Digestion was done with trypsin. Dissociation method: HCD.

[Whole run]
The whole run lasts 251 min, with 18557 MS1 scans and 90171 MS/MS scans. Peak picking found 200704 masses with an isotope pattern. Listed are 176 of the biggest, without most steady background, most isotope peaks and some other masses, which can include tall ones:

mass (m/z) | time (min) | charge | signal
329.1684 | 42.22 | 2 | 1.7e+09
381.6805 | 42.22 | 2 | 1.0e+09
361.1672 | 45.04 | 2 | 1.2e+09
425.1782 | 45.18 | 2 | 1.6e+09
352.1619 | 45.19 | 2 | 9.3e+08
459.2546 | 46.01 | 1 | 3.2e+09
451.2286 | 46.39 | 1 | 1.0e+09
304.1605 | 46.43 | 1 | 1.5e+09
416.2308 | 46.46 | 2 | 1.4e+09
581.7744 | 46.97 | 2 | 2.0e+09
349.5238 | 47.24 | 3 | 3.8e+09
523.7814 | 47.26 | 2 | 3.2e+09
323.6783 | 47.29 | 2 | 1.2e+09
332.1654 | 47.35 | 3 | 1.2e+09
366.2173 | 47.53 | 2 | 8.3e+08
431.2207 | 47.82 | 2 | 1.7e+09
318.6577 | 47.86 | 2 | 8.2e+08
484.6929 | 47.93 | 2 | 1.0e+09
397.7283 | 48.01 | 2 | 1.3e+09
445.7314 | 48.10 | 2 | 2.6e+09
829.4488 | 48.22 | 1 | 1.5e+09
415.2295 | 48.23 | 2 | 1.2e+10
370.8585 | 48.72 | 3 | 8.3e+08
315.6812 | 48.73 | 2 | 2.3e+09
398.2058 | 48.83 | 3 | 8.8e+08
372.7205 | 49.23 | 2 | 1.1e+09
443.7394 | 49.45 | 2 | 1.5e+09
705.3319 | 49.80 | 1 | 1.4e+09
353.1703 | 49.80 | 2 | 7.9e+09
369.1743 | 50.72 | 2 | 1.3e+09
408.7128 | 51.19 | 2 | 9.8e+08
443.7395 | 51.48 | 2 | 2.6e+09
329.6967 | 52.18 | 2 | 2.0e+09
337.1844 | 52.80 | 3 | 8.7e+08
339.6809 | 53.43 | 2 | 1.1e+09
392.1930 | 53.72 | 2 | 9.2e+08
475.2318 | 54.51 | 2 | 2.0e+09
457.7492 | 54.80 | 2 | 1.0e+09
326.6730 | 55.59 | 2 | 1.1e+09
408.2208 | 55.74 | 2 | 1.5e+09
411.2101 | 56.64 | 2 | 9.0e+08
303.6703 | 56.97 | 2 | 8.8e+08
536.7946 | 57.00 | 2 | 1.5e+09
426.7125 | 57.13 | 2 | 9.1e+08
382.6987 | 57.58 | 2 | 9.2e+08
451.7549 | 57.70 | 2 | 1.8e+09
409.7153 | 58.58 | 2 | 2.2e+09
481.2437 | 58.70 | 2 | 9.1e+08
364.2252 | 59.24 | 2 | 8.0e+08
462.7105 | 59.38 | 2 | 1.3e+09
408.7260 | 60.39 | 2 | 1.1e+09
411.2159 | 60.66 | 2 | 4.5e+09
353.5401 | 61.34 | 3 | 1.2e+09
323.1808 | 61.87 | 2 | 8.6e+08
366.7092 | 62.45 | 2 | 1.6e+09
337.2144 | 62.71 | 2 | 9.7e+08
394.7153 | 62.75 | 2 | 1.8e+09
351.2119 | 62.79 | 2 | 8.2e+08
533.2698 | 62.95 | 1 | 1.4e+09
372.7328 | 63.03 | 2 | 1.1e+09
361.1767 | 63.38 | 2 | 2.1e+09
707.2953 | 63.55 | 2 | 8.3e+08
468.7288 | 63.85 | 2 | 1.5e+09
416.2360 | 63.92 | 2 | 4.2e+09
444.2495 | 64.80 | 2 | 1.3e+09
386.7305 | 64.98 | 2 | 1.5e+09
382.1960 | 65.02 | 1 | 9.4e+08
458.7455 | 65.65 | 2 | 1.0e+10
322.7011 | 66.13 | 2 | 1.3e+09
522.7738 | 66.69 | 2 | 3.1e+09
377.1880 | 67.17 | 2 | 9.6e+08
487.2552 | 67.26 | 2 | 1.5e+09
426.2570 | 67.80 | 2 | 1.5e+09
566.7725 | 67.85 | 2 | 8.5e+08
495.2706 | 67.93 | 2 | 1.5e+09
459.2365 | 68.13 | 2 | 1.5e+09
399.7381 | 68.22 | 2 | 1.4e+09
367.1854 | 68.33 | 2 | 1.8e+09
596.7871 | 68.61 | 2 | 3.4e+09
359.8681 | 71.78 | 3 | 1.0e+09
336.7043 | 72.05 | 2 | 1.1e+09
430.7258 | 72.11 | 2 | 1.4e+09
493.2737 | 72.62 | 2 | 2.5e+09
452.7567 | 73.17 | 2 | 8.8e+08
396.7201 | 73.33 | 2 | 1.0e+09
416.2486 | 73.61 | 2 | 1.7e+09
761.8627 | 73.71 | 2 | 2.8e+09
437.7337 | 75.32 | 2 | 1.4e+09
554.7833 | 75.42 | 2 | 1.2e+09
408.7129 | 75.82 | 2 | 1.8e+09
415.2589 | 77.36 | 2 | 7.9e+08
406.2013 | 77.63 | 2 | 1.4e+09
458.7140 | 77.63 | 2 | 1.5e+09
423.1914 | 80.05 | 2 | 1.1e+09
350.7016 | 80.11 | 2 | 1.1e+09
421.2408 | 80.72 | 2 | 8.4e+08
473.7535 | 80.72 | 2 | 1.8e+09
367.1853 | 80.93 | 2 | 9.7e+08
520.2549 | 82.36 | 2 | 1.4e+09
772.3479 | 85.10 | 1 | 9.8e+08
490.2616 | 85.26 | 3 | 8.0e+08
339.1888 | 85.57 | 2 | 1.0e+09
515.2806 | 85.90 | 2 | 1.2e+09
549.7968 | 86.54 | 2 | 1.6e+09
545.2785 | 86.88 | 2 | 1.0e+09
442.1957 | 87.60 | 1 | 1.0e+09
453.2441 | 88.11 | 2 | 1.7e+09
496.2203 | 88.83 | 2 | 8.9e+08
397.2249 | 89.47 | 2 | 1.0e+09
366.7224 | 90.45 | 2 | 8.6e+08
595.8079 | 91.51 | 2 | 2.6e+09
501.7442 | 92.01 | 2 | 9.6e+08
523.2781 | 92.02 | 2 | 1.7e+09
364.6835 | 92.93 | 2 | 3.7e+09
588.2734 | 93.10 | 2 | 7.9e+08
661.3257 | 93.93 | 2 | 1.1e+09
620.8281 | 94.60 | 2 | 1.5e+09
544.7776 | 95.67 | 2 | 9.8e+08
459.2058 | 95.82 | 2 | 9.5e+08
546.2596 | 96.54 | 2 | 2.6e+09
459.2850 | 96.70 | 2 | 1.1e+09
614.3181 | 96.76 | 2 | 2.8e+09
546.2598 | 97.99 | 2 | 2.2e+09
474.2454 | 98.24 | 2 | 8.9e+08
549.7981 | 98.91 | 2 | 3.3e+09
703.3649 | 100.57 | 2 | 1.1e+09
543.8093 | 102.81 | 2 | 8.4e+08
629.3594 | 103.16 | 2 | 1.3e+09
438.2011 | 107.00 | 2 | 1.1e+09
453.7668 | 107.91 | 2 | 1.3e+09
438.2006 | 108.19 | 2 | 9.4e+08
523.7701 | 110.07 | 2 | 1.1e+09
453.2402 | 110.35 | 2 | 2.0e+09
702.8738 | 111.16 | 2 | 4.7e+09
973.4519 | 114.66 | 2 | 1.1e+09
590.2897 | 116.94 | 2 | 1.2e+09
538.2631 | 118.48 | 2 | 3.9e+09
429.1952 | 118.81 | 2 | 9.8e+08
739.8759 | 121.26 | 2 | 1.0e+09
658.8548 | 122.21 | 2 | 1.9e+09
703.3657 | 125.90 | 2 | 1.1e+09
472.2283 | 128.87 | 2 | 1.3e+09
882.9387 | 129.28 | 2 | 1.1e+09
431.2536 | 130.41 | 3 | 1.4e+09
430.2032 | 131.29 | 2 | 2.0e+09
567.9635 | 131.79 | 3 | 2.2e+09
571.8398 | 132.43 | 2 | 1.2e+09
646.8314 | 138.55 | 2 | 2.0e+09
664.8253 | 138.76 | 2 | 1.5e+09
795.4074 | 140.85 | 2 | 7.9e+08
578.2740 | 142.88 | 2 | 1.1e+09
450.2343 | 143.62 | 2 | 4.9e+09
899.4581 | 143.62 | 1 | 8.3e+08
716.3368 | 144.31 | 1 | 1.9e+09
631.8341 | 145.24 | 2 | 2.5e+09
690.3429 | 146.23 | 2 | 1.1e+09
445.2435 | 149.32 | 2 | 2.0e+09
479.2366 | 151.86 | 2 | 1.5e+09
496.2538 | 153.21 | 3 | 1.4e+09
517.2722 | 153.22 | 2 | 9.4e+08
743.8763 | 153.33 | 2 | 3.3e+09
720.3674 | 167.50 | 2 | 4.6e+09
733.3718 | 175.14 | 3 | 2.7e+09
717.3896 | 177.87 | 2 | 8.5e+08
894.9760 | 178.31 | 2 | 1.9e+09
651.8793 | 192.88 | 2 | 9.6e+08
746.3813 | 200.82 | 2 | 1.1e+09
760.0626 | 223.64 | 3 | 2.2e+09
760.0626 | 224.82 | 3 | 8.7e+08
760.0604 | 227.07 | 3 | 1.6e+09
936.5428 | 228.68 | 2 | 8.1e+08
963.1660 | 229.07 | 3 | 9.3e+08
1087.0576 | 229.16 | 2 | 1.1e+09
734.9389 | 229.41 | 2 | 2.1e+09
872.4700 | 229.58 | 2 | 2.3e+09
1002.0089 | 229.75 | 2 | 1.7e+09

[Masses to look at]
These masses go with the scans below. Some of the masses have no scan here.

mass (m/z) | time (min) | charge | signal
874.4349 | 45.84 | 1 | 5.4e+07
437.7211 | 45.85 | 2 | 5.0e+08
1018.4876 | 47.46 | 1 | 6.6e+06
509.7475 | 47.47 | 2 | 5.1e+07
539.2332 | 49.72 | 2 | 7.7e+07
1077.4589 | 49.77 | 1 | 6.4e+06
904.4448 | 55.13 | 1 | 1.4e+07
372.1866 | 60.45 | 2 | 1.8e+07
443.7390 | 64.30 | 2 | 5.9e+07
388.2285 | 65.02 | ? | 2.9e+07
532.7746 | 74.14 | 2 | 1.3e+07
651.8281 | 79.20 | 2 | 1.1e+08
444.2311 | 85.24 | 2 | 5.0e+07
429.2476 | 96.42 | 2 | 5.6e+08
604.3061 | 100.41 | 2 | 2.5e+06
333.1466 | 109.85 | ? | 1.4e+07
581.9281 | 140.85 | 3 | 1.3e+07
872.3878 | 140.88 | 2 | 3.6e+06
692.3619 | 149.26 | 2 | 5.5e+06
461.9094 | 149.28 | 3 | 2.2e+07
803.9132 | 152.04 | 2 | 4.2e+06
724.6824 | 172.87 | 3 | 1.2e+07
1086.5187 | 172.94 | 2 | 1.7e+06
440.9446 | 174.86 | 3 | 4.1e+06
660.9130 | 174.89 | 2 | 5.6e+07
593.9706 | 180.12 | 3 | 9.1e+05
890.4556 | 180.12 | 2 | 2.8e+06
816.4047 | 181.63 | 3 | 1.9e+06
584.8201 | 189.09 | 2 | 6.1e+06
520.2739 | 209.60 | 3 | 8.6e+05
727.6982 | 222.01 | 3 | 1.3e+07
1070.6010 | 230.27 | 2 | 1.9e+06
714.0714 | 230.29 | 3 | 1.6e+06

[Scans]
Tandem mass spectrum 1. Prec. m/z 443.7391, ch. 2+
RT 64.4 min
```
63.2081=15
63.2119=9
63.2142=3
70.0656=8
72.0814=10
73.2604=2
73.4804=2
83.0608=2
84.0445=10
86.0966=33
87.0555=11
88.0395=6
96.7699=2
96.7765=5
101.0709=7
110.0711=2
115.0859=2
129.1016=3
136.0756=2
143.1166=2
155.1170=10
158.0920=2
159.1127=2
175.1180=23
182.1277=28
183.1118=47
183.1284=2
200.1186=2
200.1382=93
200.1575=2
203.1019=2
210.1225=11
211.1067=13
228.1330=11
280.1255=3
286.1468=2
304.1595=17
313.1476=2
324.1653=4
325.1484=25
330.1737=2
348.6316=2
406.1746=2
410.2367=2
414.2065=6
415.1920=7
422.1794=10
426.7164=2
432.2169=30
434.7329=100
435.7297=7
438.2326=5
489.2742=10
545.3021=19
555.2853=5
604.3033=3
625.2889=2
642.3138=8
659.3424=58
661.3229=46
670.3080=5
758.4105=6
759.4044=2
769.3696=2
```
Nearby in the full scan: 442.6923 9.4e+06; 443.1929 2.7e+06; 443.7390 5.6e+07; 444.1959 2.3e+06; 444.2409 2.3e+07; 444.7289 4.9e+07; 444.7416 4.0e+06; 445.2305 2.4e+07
What each peak is:
175.12  y1 +R
304.16  y2 +E
432.22  y3 +Q
545.30  y4 +L
659.34  y5 +N
330.17  y5^2+
758.41  y6 +V
228.13  b2 +QV
158.09  y1-NH3
286.15  y2-H2O
414.21  y3-H2O
415.19  y3-NH3
642.31  y5-NH3
210.12  b2-H2O
211.11  b2-NH3
324.17  b3-H2O
325.15  b3-NH3
438.23  b4-NH3
101.07  a1
200.14  a2
434.73  parent-H2O^2+
72.08  imm(V)
84.04  imm(E-H2O)
86.10  imm(L/I)
87.06  imm(N)
Peptide call: QVNLQER
Est. probability: 0.99

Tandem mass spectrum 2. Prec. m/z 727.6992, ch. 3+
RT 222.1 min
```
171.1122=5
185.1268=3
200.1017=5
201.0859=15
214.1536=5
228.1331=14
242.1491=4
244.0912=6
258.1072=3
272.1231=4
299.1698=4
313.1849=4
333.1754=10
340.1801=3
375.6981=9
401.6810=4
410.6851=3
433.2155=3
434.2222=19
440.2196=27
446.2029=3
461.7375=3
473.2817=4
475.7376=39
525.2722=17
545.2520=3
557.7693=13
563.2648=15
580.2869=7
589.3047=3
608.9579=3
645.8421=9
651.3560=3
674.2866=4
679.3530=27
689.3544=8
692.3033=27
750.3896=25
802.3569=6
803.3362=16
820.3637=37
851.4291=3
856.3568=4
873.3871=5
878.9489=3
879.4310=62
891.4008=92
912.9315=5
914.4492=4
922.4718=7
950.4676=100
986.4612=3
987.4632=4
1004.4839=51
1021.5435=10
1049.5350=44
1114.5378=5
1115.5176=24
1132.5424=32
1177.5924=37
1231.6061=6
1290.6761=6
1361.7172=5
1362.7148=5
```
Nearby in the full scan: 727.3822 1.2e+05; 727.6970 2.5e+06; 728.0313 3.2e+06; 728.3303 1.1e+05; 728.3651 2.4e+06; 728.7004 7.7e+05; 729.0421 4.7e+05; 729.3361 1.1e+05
What each peak is:
333.18  y3 +GEK
434.22  y4 +T
563.26  y5 +E
692.30  y6 +E
820.36  y7 +Q
410.69  y7^2+
891.40  y8 +A
446.20  y8^2+
1004.48  y9 +L
1132.54  y10 +Q
1231.61  y11 +V
433.22  b3 +RFE
580.29  b4 +F
679.35  b5 +V
340.18  b5^2+
750.39  b6 +A
375.70  b6^2+
879.43  b7 +E
440.22  b7^2+
950.47  b8 +A
475.74  b8^2+
1049.54  b9 +V
525.27  b9^2+
1177.59  b10 +Q
589.30  b10^2+
1290.68  b11 +L
645.84  b11^2+
1361.72  b12 +A
545.25  y5-H2O
802.36  y7-H2O
803.34  y7-NH3
401.68  y7-H2O^2+
873.39  y8-H2O
987.46  y9-NH3
1114.54  y10-H2O
1115.52  y10-NH3
557.77  y10-H2O^2+
651.36  a5
922.47  a8
1021.54  a9
171.11  int(VA)
185.13  int(LA)
200.10  int(AQ)
201.09  int(AE)
214.15  int(QL-CO)
228.13  int(VQ)
242.15  int(QL)
258.11  int(QE)
272.12  int(AEA)
299.17  int(AVQ)
313.18  int(QLA)
1362.71  b12 M+1
Peptide call: RFEFVAEAVQLAQEETGEK
Est. probability: 0.99

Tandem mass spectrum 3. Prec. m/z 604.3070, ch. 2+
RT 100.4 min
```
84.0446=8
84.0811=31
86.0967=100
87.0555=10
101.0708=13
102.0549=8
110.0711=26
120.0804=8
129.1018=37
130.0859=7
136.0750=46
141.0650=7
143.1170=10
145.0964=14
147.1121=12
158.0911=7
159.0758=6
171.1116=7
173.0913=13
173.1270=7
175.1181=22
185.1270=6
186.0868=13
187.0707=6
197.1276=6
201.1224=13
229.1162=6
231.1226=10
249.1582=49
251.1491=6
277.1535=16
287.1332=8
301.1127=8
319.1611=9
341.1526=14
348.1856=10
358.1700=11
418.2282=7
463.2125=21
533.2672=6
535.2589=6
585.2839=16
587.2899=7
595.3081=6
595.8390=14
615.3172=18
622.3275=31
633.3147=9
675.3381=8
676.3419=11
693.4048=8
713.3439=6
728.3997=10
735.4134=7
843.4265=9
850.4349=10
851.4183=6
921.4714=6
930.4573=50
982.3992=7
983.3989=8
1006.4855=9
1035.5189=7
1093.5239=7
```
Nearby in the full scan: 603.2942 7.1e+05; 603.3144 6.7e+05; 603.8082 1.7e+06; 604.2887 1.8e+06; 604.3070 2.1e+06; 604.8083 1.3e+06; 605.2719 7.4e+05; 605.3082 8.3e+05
What each peak is:
341.15  y3 +HGQ
622.33  y6 +PLA
735.41  y7 +L
850.43  y8 +D
921.47  y9 +A
1035.52  y10 +N
173.09  b2 +TA
287.13  b3 +N
358.17  b4 +A
186.09  y2-H2O
187.07  y2-NH3
145.10  a2
301.11  int(NAD)
84.04  imm(Q-NH3)
86.10  imm(L/I)
87.06  imm(N)
101.07  imm(Q)
110.07  imm(H)
Peptide call: TANADLPLAHGQ
Est. probability: 0.99

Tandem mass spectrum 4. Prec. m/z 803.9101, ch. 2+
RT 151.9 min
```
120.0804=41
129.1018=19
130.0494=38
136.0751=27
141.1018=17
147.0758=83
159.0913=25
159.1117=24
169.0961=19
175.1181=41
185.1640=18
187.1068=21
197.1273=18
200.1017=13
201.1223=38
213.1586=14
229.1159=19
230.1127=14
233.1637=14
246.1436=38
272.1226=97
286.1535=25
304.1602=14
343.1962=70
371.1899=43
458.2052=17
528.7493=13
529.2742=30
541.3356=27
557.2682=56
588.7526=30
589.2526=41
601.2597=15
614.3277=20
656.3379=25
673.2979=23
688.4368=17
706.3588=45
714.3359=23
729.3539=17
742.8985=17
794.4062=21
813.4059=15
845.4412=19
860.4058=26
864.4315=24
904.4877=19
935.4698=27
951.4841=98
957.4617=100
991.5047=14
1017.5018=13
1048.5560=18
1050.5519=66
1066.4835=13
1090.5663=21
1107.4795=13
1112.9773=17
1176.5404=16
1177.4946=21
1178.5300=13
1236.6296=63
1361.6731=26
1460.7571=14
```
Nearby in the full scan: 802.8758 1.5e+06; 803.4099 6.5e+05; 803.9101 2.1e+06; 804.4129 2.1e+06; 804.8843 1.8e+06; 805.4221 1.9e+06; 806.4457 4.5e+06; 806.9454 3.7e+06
What each peak is:
147.08  y1 +Q
246.14  y2 +V
541.34  y5 +PVV
951.48  y9
1050.55  y10 +V
1236.63  y11 +W
272.12  b3 +VGD
371.19  b4 +V
557.27  b5 +W
656.34  b6 +V
1066.48  b10
1361.67  b13 +PVV
1460.76  b14 +V
130.05  y1-NH3
229.12  y2-NH3
129.10  a2
343.20  a4
529.27  a5
159.09  imm(W)
Peptide call: VGDVWVGSEHPVVVQ
Est. probability: 0.99

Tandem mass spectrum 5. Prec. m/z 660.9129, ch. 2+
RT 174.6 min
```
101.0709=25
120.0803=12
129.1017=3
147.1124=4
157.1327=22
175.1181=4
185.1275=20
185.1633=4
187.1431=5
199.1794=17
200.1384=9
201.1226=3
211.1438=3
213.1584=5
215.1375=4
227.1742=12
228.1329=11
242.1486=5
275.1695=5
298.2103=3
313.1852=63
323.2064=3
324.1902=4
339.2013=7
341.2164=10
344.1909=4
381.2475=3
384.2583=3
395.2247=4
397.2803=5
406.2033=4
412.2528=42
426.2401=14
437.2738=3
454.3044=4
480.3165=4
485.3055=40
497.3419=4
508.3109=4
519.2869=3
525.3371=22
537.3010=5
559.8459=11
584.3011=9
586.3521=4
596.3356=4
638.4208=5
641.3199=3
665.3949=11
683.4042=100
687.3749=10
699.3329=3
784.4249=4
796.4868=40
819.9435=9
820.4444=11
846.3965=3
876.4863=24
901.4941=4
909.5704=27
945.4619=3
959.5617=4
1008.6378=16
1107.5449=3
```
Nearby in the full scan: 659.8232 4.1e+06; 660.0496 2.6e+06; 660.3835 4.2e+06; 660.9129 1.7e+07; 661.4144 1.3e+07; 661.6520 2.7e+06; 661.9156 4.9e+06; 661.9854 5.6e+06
What each peak is:
147.11  y1 +K
275.17  y2 +Q
485.31  y4 +PL
586.35  y5 +T
683.40  y6 +P
796.49  y7 +I
909.57  y8 +L
1008.64  y9 +V
185.13  b2 +AI
313.19  b3 +Q
412.25  b4 +V
525.34  b5 +L
638.42  b6 +I
129.10  y1-H2O
665.39  y6-H2O
559.85  y10-H2O^2+
395.22  b4-NH3
508.31  b5-NH3
157.13  a2
384.26  a4
497.34  a5
185.16  int(VL-CO)
199.18  int(LI-CO)
200.14  int(QV-CO)
211.14  int(IP)
213.16  int(VL)
227.17  int(LI)
228.13  int(QV)
242.15  int(IQ)
339.20  int(PLQ)
341.22  int(IQV)
537.30  int(PTPLQ)
101.07  imm(Q)
Peptide call: AIQVLIPTPLQK
Est. probability: 0.99

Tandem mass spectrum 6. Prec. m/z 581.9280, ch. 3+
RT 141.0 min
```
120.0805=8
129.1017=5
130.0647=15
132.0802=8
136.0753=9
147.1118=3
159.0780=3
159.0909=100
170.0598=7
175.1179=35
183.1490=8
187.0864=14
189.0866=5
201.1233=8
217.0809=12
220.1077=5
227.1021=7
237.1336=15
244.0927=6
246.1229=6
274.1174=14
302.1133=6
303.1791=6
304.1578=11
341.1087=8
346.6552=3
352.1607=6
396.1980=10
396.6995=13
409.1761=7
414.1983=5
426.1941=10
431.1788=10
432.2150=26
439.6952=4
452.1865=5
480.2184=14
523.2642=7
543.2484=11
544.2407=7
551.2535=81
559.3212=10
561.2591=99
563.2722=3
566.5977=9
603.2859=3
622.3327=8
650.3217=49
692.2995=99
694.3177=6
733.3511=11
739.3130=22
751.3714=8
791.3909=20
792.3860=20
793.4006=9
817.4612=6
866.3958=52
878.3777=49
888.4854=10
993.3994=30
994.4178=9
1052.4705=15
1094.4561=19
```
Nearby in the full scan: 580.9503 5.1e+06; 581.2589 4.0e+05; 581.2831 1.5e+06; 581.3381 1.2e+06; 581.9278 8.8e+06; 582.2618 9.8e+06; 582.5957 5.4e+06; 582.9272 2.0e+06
What each peak is:
175.12  y1 +R
304.16  y2 +E
432.22  y3 +Q
561.26  y4 +E
692.30  y5 +M
346.66  y5^2+
878.38  y6 +W
439.70  y6^2+
993.40  y7 +D
1094.46  y8 +T
237.13  b2 +VH
352.16  b3 +D
409.18  b4 +G
480.22  b5 +A
551.25  b6 +A
650.32  b7 +V
751.37  b8 +T
866.40  b9 +D
1052.47  b10 +W
543.25  y4-H2O
544.24  y4-NH3
431.18  y6-NH3^2+
733.35  b8-H2O
189.09  int(TD-CO)
201.12  int(VT)
217.08  int(TD)
244.09  int(DGA)
274.12  int(DW-CO)
302.11  int(DW)
159.09  imm(W)
Peptide call: VHDGAAVTDWMEQER
Est. probability: 0.99

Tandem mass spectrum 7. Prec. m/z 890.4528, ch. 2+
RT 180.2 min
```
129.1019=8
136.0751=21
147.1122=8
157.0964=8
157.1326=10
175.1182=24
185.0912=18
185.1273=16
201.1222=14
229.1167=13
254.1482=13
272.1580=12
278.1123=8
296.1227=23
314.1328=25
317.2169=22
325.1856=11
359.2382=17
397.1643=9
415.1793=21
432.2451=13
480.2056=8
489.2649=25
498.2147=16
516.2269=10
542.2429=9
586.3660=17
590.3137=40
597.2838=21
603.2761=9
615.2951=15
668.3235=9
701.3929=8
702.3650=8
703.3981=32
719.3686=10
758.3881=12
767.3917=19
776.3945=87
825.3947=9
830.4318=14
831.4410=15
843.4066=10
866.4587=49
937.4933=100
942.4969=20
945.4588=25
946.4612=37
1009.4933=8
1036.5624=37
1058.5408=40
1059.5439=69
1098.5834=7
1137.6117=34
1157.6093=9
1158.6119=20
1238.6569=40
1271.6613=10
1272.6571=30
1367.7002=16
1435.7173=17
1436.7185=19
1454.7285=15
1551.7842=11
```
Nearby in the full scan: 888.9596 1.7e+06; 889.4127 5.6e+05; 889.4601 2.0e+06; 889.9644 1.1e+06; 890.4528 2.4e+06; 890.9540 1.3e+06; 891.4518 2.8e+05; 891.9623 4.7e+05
What each peak is:
147.11  y1 +K
317.22  y3 +GL
432.25  y4 +N[Deamidated]
489.26  y5 +G
590.31  y6 +T
703.40  y7 +I
866.46  y8 +Y
937.49  y9 +A
1036.56  y10 +V
1137.61  y11 +T
1238.66  y12 +T
1367.70  y13 +E
1454.73  y14 +S
1551.78  y15 +P
776.39  y15^2+
229.12  b2 +ID
542.24  b5 +PSE
843.41  b8 +TTV
129.10  y1-H2O
1436.72  y14-H2O
767.39  y15-H2O^2+
825.39  b8-H2O
201.12  a2
157.10  int(PS-CO)
185.09  int(PS)
254.15  int(TVA-H2O)
272.16  int(TVA)
296.12  int(PSE-H2O)
314.13  int(PSE)
415.18  int(PSET)
516.23  int(PSETT)
615.30  int(PSETTV)
136.08  imm(Y)
Peptide call: IDPSETTVAYITGN[Deamidated]GLK
Est. probability: 0.99

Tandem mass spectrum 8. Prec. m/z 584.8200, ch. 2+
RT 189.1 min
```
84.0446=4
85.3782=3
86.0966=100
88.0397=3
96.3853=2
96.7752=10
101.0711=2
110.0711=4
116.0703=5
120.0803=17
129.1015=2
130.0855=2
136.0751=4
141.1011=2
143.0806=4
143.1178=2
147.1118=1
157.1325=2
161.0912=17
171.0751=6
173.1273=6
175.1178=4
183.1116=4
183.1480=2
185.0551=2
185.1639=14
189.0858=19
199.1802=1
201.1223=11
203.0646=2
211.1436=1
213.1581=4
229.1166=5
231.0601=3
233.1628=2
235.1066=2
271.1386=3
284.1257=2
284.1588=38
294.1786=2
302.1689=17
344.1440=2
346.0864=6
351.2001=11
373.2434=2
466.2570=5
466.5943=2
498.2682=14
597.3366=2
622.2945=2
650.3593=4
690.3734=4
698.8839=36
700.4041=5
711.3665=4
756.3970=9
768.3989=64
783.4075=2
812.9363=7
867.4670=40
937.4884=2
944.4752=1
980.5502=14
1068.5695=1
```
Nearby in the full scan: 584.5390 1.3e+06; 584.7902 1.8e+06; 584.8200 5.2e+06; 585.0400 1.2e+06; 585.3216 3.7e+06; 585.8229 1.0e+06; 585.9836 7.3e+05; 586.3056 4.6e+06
What each peak is:
147.11  y1 +K
294.18  y2 +F
351.20  y3 +G
498.27  y4 +F
597.34  y5 +V
768.40  y7 +GN
867.47  y8 +V
980.55  y9 +L
189.09  b2 +TS
302.17  b3 +L
129.10  y1-H2O
130.09  y1-NH3
171.08  b2-H2O
284.16  b3-H2O
161.09  a2
173.13  int(SL-CO)
183.11  int(SL-H2O)
185.16  int(LV-CO)
201.12  int(SL)
213.16  int(LV)
271.14  int(VGN)
86.10  imm(L/I)
120.08  imm(F)
Peptide call: TSLVGNVFGFK
Est. probability: 0.70
Alternatives: TSIVGNVFGFK [0.25]

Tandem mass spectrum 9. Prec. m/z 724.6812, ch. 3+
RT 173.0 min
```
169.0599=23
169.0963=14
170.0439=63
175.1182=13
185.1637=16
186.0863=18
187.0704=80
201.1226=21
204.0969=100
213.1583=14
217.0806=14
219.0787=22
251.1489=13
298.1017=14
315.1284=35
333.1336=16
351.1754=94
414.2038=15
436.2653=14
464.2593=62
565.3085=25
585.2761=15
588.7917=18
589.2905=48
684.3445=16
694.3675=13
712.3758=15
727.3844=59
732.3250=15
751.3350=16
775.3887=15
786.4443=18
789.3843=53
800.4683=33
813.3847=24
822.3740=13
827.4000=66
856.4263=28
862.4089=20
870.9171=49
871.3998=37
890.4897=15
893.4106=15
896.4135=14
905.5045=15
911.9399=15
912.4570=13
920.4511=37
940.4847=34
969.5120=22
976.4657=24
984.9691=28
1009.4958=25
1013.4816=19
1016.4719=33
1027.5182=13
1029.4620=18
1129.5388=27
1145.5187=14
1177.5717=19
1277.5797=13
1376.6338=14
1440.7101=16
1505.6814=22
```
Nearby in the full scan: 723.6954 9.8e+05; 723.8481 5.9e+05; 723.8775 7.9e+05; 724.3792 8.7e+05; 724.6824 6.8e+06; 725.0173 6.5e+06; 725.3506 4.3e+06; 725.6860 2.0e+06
What each peak is:
204.10  y2 +GQ
732.33  y6
1016.47  y9 +GNL
1145.52  y10 +E
351.18  b3 +VNH
464.26  b4 +I
565.31  b5 +T
712.38  b6 +F
827.40  b7 +D
414.20  b7^2+
940.48  b8 +L
1027.52  b9 +S
1440.71  b13
789.38  b14^2+ +H
870.92  b15^2+ +Y
920.45  b16^2+ +V
984.97  b17^2+ +E
1013.48  b18^2+ +G
186.09  y2-H2O
187.07  y2-NH3
315.13  y3-H2O
694.37  b6-H2O
1009.50  b9-H2O
862.41  b15-NH3^2+
911.94  b16-NH3^2+
976.47  b17-NH3^2+
436.27  a4
201.12  int(LS)
217.08  int(SE)
251.15  int(HI)
Peptide call: VNHITFDLSEGNLHYVEGQ
Est. probability: 0.99

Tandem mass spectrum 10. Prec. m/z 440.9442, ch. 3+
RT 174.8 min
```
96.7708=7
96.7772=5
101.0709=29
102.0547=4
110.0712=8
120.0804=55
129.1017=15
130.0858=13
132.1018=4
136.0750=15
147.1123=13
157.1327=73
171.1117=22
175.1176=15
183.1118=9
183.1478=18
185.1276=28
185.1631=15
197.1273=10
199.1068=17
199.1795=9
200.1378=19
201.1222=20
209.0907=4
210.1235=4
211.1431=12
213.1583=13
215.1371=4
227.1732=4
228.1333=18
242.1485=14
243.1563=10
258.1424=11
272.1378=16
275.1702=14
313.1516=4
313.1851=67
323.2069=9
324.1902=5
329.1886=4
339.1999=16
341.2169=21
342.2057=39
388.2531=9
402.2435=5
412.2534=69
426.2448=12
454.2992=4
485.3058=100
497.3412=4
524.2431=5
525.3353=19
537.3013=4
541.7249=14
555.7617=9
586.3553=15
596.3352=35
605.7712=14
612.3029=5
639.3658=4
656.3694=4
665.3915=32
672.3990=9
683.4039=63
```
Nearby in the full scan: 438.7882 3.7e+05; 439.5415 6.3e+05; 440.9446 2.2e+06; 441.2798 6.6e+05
The same neutral mass as scan 5, in a different charge state and at about the same time. The peaks in common include scan 5's b3, b4, b5, y1, y2, y4, y5 and y6.
What each peak is:
147.11  y1 +K
275.17  y2 +Q
388.25  y3 +L
485.31  y4 +P
243.16  y4^2+
586.36  y5 +T
683.40  y6 +P
342.21  y6^2+
185.13  b2 +AI
313.19  b3 +Q
412.25  b4 +V
525.34  b5 +L
129.10  y1-H2O
130.09  y1-NH3
258.14  y2-NH3
665.39  y6-H2O
157.13  a2
497.34  a5
171.11  int(PT-CO)
183.15  int(IP-CO)
185.16  int(VL-CO)
199.11  int(PT)
199.18  int(LI-CO)
200.14  int(QV-CO)
211.14  int(IP)
213.16  int(VL)
227.17  int(LI)
228.13  int(QV)
242.15  int(IQ)
339.20  int(PLQ)
341.22  int(IQV)
454.30  int(IQVL)
537.30  int(PTPLQ)
101.07  imm(Q)
Peptide call: AIQVLIPTPLQK
Est. probability: 0.99

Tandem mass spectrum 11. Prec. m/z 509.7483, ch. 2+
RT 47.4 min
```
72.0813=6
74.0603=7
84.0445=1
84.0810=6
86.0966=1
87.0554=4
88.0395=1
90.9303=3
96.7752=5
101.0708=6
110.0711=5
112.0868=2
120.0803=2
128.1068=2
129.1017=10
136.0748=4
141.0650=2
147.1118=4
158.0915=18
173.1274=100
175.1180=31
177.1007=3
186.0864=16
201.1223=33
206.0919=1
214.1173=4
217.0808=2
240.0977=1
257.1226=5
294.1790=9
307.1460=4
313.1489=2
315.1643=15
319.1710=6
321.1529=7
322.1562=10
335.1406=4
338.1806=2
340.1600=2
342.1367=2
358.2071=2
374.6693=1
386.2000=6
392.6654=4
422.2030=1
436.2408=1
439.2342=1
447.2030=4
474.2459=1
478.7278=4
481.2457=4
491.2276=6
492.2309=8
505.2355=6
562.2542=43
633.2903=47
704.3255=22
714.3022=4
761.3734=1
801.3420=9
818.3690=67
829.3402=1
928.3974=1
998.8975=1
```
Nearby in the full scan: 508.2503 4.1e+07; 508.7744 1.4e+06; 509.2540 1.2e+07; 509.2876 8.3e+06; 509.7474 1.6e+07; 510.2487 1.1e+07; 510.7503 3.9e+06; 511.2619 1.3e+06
What each peak is:
175.12  y1 +R
319.17  y3 +GS
505.24  y5 +GE
562.25  y6 +G
633.29  y7 +A
704.33  y8 +A
818.37  y9 +N
201.12  b2 +TV
315.16  b3 +N
386.20  b4 +A
158.09  y1-NH3
801.34  y9-NH3
74.06  a1
173.13  a2
358.21  a4
186.09  int(NA)
214.12  int(VN)
257.12  int(NAA)
72.08  imm(V)
84.04  imm(E-H2O)
87.06  imm(N)
112.09  imm(R-NH3)
Peptide call: TVNAAGGEGSR
Est. probability: 0.99

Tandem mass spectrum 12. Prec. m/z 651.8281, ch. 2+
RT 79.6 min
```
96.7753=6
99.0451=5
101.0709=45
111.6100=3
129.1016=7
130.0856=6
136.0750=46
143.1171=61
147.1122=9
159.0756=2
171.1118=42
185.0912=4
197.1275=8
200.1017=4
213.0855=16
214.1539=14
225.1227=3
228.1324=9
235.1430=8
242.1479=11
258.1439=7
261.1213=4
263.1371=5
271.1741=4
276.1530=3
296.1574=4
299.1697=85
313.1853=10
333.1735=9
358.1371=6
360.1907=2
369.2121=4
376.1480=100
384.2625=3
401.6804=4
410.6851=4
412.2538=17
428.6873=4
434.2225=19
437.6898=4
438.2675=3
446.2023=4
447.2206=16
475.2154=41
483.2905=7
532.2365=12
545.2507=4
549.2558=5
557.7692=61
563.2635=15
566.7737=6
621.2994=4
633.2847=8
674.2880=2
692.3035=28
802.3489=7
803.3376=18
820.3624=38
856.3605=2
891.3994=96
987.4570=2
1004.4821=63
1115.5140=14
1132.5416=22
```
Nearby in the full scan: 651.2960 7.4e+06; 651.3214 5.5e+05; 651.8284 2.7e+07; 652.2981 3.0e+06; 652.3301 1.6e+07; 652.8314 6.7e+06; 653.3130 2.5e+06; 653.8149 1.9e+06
Relative to scan 2, the neutral mass is about 878.43 Da lighter. Recurring here: that scan's y5, y6, y7, y7^2+, y8, y8^2+, y9 and y10. Moved by the same mass: scan 2's b12 to 483.29 (b5 here).
What each peak is:
147.11  y1 +K
276.15  y2 +E
333.17  y3 +G
434.22  y4 +T
563.26  y5 +E
692.30  y6 +E
820.36  y7 +Q
410.69  y7^2+
891.40  y8 +A
446.20  y8^2+
1004.48  y9 +L
1132.54  y10 +Q
566.77  y10^2+
171.11  b2 +AV
299.17  b3 +Q
412.25  b4 +L
483.29  b5 +A
129.10  y1-H2O
130.09  y1-NH3
258.14  y2-H2O
545.25  y5-H2O
674.29  y6-H2O
802.35  y7-H2O
803.34  y7-NH3
401.68  y7-H2O^2+
437.69  y8-NH3^2+
987.46  y9-NH3
1115.51  y10-NH3
557.77  y10-H2O^2+
143.12  a2
271.17  a3
159.08  int(TG)
200.10  int(AQ)
214.15  int(QL-CO)
228.13  int(VQ)
242.15  int(QL)
313.19  int(QLA)
101.07  imm(Q)
Peptide call: AVQLAQEETGEK
Est. probability: 0.99

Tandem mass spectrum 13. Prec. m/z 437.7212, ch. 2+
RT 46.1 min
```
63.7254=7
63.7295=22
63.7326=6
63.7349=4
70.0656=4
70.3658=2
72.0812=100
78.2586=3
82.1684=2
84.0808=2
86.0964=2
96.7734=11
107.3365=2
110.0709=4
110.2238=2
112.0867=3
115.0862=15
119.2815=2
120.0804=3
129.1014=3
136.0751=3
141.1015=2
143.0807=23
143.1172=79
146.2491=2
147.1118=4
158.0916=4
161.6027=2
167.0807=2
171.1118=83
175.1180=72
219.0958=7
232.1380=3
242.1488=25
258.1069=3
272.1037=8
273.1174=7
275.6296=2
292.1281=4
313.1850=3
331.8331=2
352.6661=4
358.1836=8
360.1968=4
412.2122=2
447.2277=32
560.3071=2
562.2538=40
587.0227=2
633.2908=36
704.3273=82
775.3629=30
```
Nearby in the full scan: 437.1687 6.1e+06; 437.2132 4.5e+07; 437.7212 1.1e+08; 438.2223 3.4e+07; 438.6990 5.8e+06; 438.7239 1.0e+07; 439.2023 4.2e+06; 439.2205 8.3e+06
What each peak is:
175.12  y1 +R
232.14  y2 +G
360.20  y3 +Q
447.23  y4 +S
562.25  y5 +D
633.29  y6 +A
704.33  y7 +A
352.67  y7^2+
775.36  y8 +A
171.11  b2 +VA
242.15  b3 +A
313.19  b4 +A
158.09  y1-NH3
273.12  y5-NH3^2+
143.12  a2
115.09  int(AA-CO)
143.08  int(AA)
258.11  int(AAD)
72.08  imm(V)
112.09  imm(R-NH3)
Peptide call: VAAADSQGR
Est. probability: 0.99

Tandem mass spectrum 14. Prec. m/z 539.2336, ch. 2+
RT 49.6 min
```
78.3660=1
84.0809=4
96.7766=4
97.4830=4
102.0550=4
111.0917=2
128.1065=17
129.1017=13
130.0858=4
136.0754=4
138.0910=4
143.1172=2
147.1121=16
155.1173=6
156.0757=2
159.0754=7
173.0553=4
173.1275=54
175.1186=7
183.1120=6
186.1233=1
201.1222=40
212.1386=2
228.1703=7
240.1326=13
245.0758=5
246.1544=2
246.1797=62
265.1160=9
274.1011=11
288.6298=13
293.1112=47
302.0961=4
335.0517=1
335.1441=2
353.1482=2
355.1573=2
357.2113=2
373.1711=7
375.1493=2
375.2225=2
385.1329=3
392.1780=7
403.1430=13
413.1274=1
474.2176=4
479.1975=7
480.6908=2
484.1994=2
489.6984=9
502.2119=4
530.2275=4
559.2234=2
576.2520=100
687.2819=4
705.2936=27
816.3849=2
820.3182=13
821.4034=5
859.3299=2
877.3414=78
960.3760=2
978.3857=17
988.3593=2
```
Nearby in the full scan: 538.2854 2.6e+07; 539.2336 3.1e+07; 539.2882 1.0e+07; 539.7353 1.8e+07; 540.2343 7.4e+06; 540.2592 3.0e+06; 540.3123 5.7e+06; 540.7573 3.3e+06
What each peak is:
175.12  y1 +R
335.14  y2 +C[Carbamidomethyl]
479.20  y4 +GS
576.25  y5 +P
288.63  y5^2+
705.29  y6 +E
353.15  y6^2+
820.32  y7 +D
877.34  y8 +G
978.39  y9 +T
489.70  y9^2+
201.12  b2 +VT
373.17  b4 +GD
502.21  b5 +E
559.22  y5-NH3
687.28  y6-H2O
859.33  y8-H2O
960.38  y9-H2O
480.69  y9-H2O^2+
183.11  b2-H2O
240.13  b3-H2O
355.16  b4-H2O
484.20  b5-H2O
173.13  a2
474.22  a5
530.23  parent-H2O^2+
159.08  int(TG)
173.06  int(GD)
245.08  int(DE)
274.10  int(TGD)
302.10  int(GDE)
403.14  int(TGDE)
102.06  imm(E)
Peptide call: VTGDEPGSC[Carbamidomethyl]R
Est. probability: 0.99

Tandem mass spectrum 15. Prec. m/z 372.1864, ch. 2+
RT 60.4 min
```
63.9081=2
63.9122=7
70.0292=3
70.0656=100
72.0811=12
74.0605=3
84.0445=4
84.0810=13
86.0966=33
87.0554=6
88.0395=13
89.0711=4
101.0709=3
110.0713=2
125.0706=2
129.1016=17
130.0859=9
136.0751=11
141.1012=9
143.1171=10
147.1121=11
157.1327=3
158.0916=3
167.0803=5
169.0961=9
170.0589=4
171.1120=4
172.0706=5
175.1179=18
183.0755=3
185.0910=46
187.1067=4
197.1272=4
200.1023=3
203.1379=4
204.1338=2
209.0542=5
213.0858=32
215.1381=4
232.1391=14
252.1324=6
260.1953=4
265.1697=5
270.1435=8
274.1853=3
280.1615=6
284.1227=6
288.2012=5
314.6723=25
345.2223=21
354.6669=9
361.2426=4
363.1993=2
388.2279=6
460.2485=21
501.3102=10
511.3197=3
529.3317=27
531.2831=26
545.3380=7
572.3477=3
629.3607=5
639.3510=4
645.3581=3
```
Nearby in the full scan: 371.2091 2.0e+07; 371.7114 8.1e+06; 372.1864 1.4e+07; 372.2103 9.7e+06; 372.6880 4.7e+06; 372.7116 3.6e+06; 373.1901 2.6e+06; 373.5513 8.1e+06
What each peak is:
175.12  y1 +R
232.14  y2 +G
345.22  y3 +I
460.25  y4 +D
531.28  y5 +A
314.67  y6^2+ +P
213.09  b2 +DP
284.12  b3 +A
158.09  y1-NH3
88.04  a1
185.09  a2
141.10  int(PA-CO)
143.12  int(IG-CO)
169.10  int(PA)
171.11  int(IG)
70.07  imm(P)
86.10  imm(L/I)
Peptide call: DPADIGR
Est. probability: 0.99

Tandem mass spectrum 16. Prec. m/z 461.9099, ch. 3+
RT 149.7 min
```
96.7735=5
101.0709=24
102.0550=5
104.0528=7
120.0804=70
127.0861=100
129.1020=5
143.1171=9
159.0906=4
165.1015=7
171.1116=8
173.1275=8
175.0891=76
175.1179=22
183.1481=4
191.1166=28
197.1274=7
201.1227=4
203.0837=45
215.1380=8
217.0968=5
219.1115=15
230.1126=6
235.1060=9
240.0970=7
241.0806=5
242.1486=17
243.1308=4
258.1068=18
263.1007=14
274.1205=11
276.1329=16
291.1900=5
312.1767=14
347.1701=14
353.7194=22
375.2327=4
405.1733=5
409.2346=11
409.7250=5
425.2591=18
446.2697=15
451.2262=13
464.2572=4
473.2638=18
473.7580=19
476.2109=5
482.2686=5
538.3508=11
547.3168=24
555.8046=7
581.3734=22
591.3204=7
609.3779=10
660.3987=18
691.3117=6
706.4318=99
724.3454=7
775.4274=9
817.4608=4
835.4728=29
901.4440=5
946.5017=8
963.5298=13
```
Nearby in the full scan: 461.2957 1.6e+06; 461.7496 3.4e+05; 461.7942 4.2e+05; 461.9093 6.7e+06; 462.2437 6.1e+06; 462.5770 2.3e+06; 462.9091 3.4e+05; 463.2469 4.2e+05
What each peak is:
175.12  y1 +R
312.18  y2 +H
425.26  y3 +L
609.38  y5 +AL
706.43  y6 +P
353.72  y6^2+
835.47  y7 +E
963.53  y8 +Q
482.27  y8^2+
555.80  y9^2+ +F
591.32  y10^2+ +A
203.08  b2 +AM
274.12  b3 +A
817.46  y7-H2O
409.23  y7-H2O^2+
409.73  y7-NH3^2+
946.50  y8-NH3
473.26  y8-H2O^2+
473.76  y8-NH3^2+
175.09  a2
191.12  int(AF-CO)
219.11  int(AF)
230.11  int(QE-CO)
240.10  int(QE-H2O)
258.11  int(QE)
276.13  int(FQ)
347.17  int(AFQ)
405.17  int(FQE)
476.21  int(AFQE)
101.07  imm(Q)
102.06  imm(E)
104.05  imm(M)
120.08  imm(F)
Peptide call: AMAFQEPALLHR
Est. probability: 0.99

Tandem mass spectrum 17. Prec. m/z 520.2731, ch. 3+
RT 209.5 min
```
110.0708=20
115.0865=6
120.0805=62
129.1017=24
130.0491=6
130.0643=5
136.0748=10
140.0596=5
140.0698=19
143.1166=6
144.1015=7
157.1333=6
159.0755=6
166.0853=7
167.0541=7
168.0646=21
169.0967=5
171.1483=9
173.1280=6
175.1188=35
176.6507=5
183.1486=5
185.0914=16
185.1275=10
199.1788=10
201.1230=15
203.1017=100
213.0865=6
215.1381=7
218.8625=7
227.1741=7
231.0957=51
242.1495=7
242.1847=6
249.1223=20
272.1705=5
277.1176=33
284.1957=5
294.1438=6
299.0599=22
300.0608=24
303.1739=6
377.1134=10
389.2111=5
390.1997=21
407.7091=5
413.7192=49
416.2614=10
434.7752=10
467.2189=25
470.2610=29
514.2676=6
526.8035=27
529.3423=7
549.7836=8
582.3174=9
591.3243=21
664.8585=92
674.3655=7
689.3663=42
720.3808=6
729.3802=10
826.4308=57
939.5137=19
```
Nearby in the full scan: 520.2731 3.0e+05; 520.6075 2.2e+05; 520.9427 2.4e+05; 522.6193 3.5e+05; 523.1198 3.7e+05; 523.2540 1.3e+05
What each peak is:
175.12  y1 +R
303.17  y2 +Q
416.26  y3 +L
529.34  y4 +L
689.37  y5 +C[Carbamidomethyl]
826.43  y6 +H
413.72  y6^2+
939.51  y7 +L
470.26  y7^2+
526.80  y8^2+ +L
591.32  y9^2+ +E
664.86  y10^2+ +F
729.38  y11^2+ +E
231.10  b2 +TE
582.32  y9-H2O^2+
213.09  b2-H2O
203.10  a2
514.27  parent-H2O^3+
199.18  int(LL-CO)
227.17  int(LL)
242.15  int(LQ)
249.12  int(EF-CO)
277.12  int(EF)
390.20  int(FEL)
110.07  imm(H)
120.08  imm(F)
Peptide call: TEFELLHC[Carbamidomethyl]LLQR
Est. probability: 0.99

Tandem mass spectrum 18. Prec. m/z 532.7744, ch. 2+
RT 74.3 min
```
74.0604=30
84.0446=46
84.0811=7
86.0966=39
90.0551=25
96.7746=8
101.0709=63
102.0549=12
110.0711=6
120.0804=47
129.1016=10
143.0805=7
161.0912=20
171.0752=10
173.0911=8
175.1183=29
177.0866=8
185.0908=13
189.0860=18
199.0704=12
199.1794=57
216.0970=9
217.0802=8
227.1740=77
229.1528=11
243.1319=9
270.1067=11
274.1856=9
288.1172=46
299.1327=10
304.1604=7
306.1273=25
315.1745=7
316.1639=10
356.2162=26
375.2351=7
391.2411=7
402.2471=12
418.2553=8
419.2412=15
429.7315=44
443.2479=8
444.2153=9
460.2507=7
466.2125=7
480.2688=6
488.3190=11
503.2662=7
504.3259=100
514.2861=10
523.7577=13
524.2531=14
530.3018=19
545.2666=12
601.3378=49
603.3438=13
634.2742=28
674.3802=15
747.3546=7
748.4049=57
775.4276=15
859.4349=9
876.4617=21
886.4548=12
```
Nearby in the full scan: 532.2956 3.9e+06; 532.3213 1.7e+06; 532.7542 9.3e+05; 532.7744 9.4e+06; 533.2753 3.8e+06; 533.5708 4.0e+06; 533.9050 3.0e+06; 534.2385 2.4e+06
What each peak is:
175.12  y1 +R
274.19  y2 +V
402.25  y3 +Q
530.30  y4 +Q
601.34  y5 +A
748.40  y6 +F
876.46  y7 +Q
189.09  b2 +TS
859.43  y7-NH3
171.08  b2-H2O
299.13  b3-H2O
74.06  a1
161.09  a2
84.04  imm(Q-NH3)
101.07  imm(Q)
120.08  imm(F)
Peptide call: TSQFAQQVR
Est. probability: 0.99

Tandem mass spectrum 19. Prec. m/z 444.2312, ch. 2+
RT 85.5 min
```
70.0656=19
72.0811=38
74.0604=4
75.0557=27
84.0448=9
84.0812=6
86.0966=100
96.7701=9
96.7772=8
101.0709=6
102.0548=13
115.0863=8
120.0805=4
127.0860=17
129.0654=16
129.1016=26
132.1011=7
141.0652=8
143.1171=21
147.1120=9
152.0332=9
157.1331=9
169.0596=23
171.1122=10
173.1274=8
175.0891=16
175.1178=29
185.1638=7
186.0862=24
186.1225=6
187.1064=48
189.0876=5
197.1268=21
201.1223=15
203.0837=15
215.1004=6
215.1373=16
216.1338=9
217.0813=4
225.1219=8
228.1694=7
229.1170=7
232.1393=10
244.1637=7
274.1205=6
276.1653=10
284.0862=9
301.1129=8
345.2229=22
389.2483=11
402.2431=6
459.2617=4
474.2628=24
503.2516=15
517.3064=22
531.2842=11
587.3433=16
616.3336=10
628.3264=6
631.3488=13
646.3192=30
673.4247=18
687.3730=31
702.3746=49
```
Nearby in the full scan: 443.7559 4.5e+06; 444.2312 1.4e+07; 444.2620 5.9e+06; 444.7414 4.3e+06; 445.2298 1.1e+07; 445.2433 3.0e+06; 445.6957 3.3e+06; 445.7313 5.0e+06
What each peak is:
175.12  y1 +R
402.24  y3 +IN
531.28  y4 +E
646.32  y5 +D
129.07  b2 +AG
101.07  a2
84.04  imm(E-H2O)
86.10  imm(L/I)
102.05  imm(E)
Peptide call: AGLDEINR
Est. probability: 0.80
Alternatives: GENLELGR [0.10]

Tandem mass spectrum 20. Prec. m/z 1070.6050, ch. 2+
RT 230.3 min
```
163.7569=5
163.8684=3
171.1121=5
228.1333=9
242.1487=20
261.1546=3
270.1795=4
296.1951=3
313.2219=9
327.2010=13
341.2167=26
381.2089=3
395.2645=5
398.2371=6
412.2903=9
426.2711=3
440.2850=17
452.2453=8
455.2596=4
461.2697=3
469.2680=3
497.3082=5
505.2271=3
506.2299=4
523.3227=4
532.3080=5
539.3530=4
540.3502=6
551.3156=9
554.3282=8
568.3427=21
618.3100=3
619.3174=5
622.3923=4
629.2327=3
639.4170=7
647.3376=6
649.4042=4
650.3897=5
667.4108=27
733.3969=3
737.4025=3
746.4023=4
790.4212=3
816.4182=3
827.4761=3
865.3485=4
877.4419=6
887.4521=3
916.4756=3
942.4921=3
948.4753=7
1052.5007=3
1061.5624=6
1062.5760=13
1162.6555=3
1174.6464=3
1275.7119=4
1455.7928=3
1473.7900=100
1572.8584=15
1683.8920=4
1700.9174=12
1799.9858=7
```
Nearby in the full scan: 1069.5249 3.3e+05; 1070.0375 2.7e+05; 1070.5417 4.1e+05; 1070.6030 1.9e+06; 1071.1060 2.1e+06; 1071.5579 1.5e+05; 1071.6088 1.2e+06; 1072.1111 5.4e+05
What each peak is:
261.15  y3 +GGK
877.44  y9
948.48  y10 +A
1061.56  y11 +L
1174.65  y12 +L
1473.79  y15 +PTT
737.40  y15^2+
1572.86  y16 +V
1700.92  y17 +Q
1799.99  y18 +V
171.11  b2 +GI
242.15  b3 +A
341.22  b4 +V
440.29  b5 +V
568.34  b6 +Q
667.41  b7 +V
1455.79  y15-H2O
1683.89  y17-NH3
551.32  b6-NH3
649.40  b7-H2O
650.39  b7-NH3
313.22  a4
412.29  a5
540.35  a6
639.42  a7
228.13  int(VQ)
270.18  int(AVV)
327.20  int(VVQ)
398.24  int(AVVQ)
426.27  int(VVQV)
Peptide call: GIAVVQVPTTLLAM[Oxidation]VDAAIGGK
Est. probability: 0.99

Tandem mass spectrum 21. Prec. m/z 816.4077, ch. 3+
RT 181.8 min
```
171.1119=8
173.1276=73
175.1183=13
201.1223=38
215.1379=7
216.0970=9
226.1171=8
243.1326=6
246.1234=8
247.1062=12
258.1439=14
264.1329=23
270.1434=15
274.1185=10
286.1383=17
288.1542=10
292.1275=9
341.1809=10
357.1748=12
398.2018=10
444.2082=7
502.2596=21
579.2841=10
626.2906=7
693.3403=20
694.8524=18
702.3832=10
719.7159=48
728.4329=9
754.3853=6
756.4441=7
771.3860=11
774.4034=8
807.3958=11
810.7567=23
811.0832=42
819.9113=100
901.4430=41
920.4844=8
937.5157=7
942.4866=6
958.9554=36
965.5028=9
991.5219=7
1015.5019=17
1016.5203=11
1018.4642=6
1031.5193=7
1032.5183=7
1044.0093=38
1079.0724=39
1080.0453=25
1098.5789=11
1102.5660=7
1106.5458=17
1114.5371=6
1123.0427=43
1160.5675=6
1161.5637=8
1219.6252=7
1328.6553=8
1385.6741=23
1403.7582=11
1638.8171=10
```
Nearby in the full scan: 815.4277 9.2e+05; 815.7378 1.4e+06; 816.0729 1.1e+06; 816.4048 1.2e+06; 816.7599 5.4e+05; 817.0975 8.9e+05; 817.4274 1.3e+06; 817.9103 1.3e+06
What each peak is: no ion series assigned
Peptide call: unidentified

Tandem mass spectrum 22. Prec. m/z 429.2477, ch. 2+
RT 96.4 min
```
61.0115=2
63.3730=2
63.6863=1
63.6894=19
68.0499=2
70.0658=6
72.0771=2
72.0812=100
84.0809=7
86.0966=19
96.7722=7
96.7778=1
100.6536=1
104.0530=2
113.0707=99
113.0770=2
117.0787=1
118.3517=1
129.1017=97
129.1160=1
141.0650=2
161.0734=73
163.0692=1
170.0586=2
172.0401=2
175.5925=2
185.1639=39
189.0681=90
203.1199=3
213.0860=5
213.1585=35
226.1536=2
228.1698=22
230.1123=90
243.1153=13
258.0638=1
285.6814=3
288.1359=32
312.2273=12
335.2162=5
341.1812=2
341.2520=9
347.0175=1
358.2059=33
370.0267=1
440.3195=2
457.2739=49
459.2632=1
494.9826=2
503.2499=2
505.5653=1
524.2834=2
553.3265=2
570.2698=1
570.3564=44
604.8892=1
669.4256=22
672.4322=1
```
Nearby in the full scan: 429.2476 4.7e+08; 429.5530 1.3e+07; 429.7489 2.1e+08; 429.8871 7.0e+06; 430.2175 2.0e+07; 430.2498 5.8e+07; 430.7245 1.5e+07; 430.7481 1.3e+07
What each peak is:
230.11  y2 +PN
358.21  y3 +K
457.27  y4 +V
570.36  y5 +L
285.68  y5^2+
669.43  y6 +V
335.22  y6^2+
189.07  b2 +GM
288.14  b3 +V
213.09  y2-NH3
341.18  y3-NH3
553.33  y5-NH3
161.07  a2
185.16  int(VL-CO)
213.16  int(VL)
226.15  int(KP)
228.17  int(VK)
312.23  int(VLV)
341.25  int(LVK)
440.32  int(VLVK)
70.07  imm(P)
72.08  imm(V)
84.08  imm(K-NH3)
86.10  imm(L/I)
104.05  imm(M)
Peptide call: GMVLVKPN
Est. probability: 0.98

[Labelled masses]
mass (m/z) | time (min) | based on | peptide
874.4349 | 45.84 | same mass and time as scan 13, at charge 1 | VAAADSQGR
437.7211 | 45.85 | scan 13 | VAAADSQGR
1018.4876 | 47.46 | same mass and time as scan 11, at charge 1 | TVNAAGGEGSR
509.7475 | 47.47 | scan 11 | TVNAAGGEGSR
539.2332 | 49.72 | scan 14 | VTGDEPGSC[Carbamidomethyl]R
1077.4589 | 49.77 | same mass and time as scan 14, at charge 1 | VTGDEPGSC[Carbamidomethyl]R
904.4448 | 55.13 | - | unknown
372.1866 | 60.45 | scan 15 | DPADIGR
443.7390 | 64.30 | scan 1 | QVNLQER
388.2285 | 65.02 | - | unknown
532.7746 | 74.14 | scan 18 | TSQFAQQVR
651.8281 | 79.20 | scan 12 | AVQLAQEETGEK
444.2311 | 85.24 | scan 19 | AGLDEINR (uncertain)
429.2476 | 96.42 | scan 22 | GMVLVKPN
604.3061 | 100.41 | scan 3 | TANADLPLAHGQ
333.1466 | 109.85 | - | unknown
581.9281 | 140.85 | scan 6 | VHDGAAVTDWMEQER
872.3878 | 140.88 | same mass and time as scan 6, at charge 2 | VHDGAAVTDWMEQER
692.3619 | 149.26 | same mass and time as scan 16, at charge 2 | AMAFQEPALLHR
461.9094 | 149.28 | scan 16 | AMAFQEPALLHR
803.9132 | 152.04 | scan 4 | VGDVWVGSEHPVVVQ
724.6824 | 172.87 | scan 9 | VNHITFDLSEGNLHYVEGQ
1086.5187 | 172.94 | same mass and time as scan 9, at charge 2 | VNHITFDLSEGNLHYVEGQ
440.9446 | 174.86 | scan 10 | AIQVLIPTPLQK
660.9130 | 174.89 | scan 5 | AIQVLIPTPLQK
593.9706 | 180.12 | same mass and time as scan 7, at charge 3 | IDPSETTVAYITGN[Deamidated]GLK
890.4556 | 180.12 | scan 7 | IDPSETTVAYITGN[Deamidated]GLK
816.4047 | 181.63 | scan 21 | unknown
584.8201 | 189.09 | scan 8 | TSLVGNVFGFK (I or L uncertain)
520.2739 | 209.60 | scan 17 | TEFELLHC[Carbamidomethyl]LLQR
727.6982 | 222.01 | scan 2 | RFEFVAEAVQLAQEETGEK
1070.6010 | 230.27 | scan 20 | GIAVVQVPTTLLAM[Oxidation]VDAAIGGK
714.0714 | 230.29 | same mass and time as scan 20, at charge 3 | GIAVVQVPTTLLAM[Oxidation]VDAAIGGK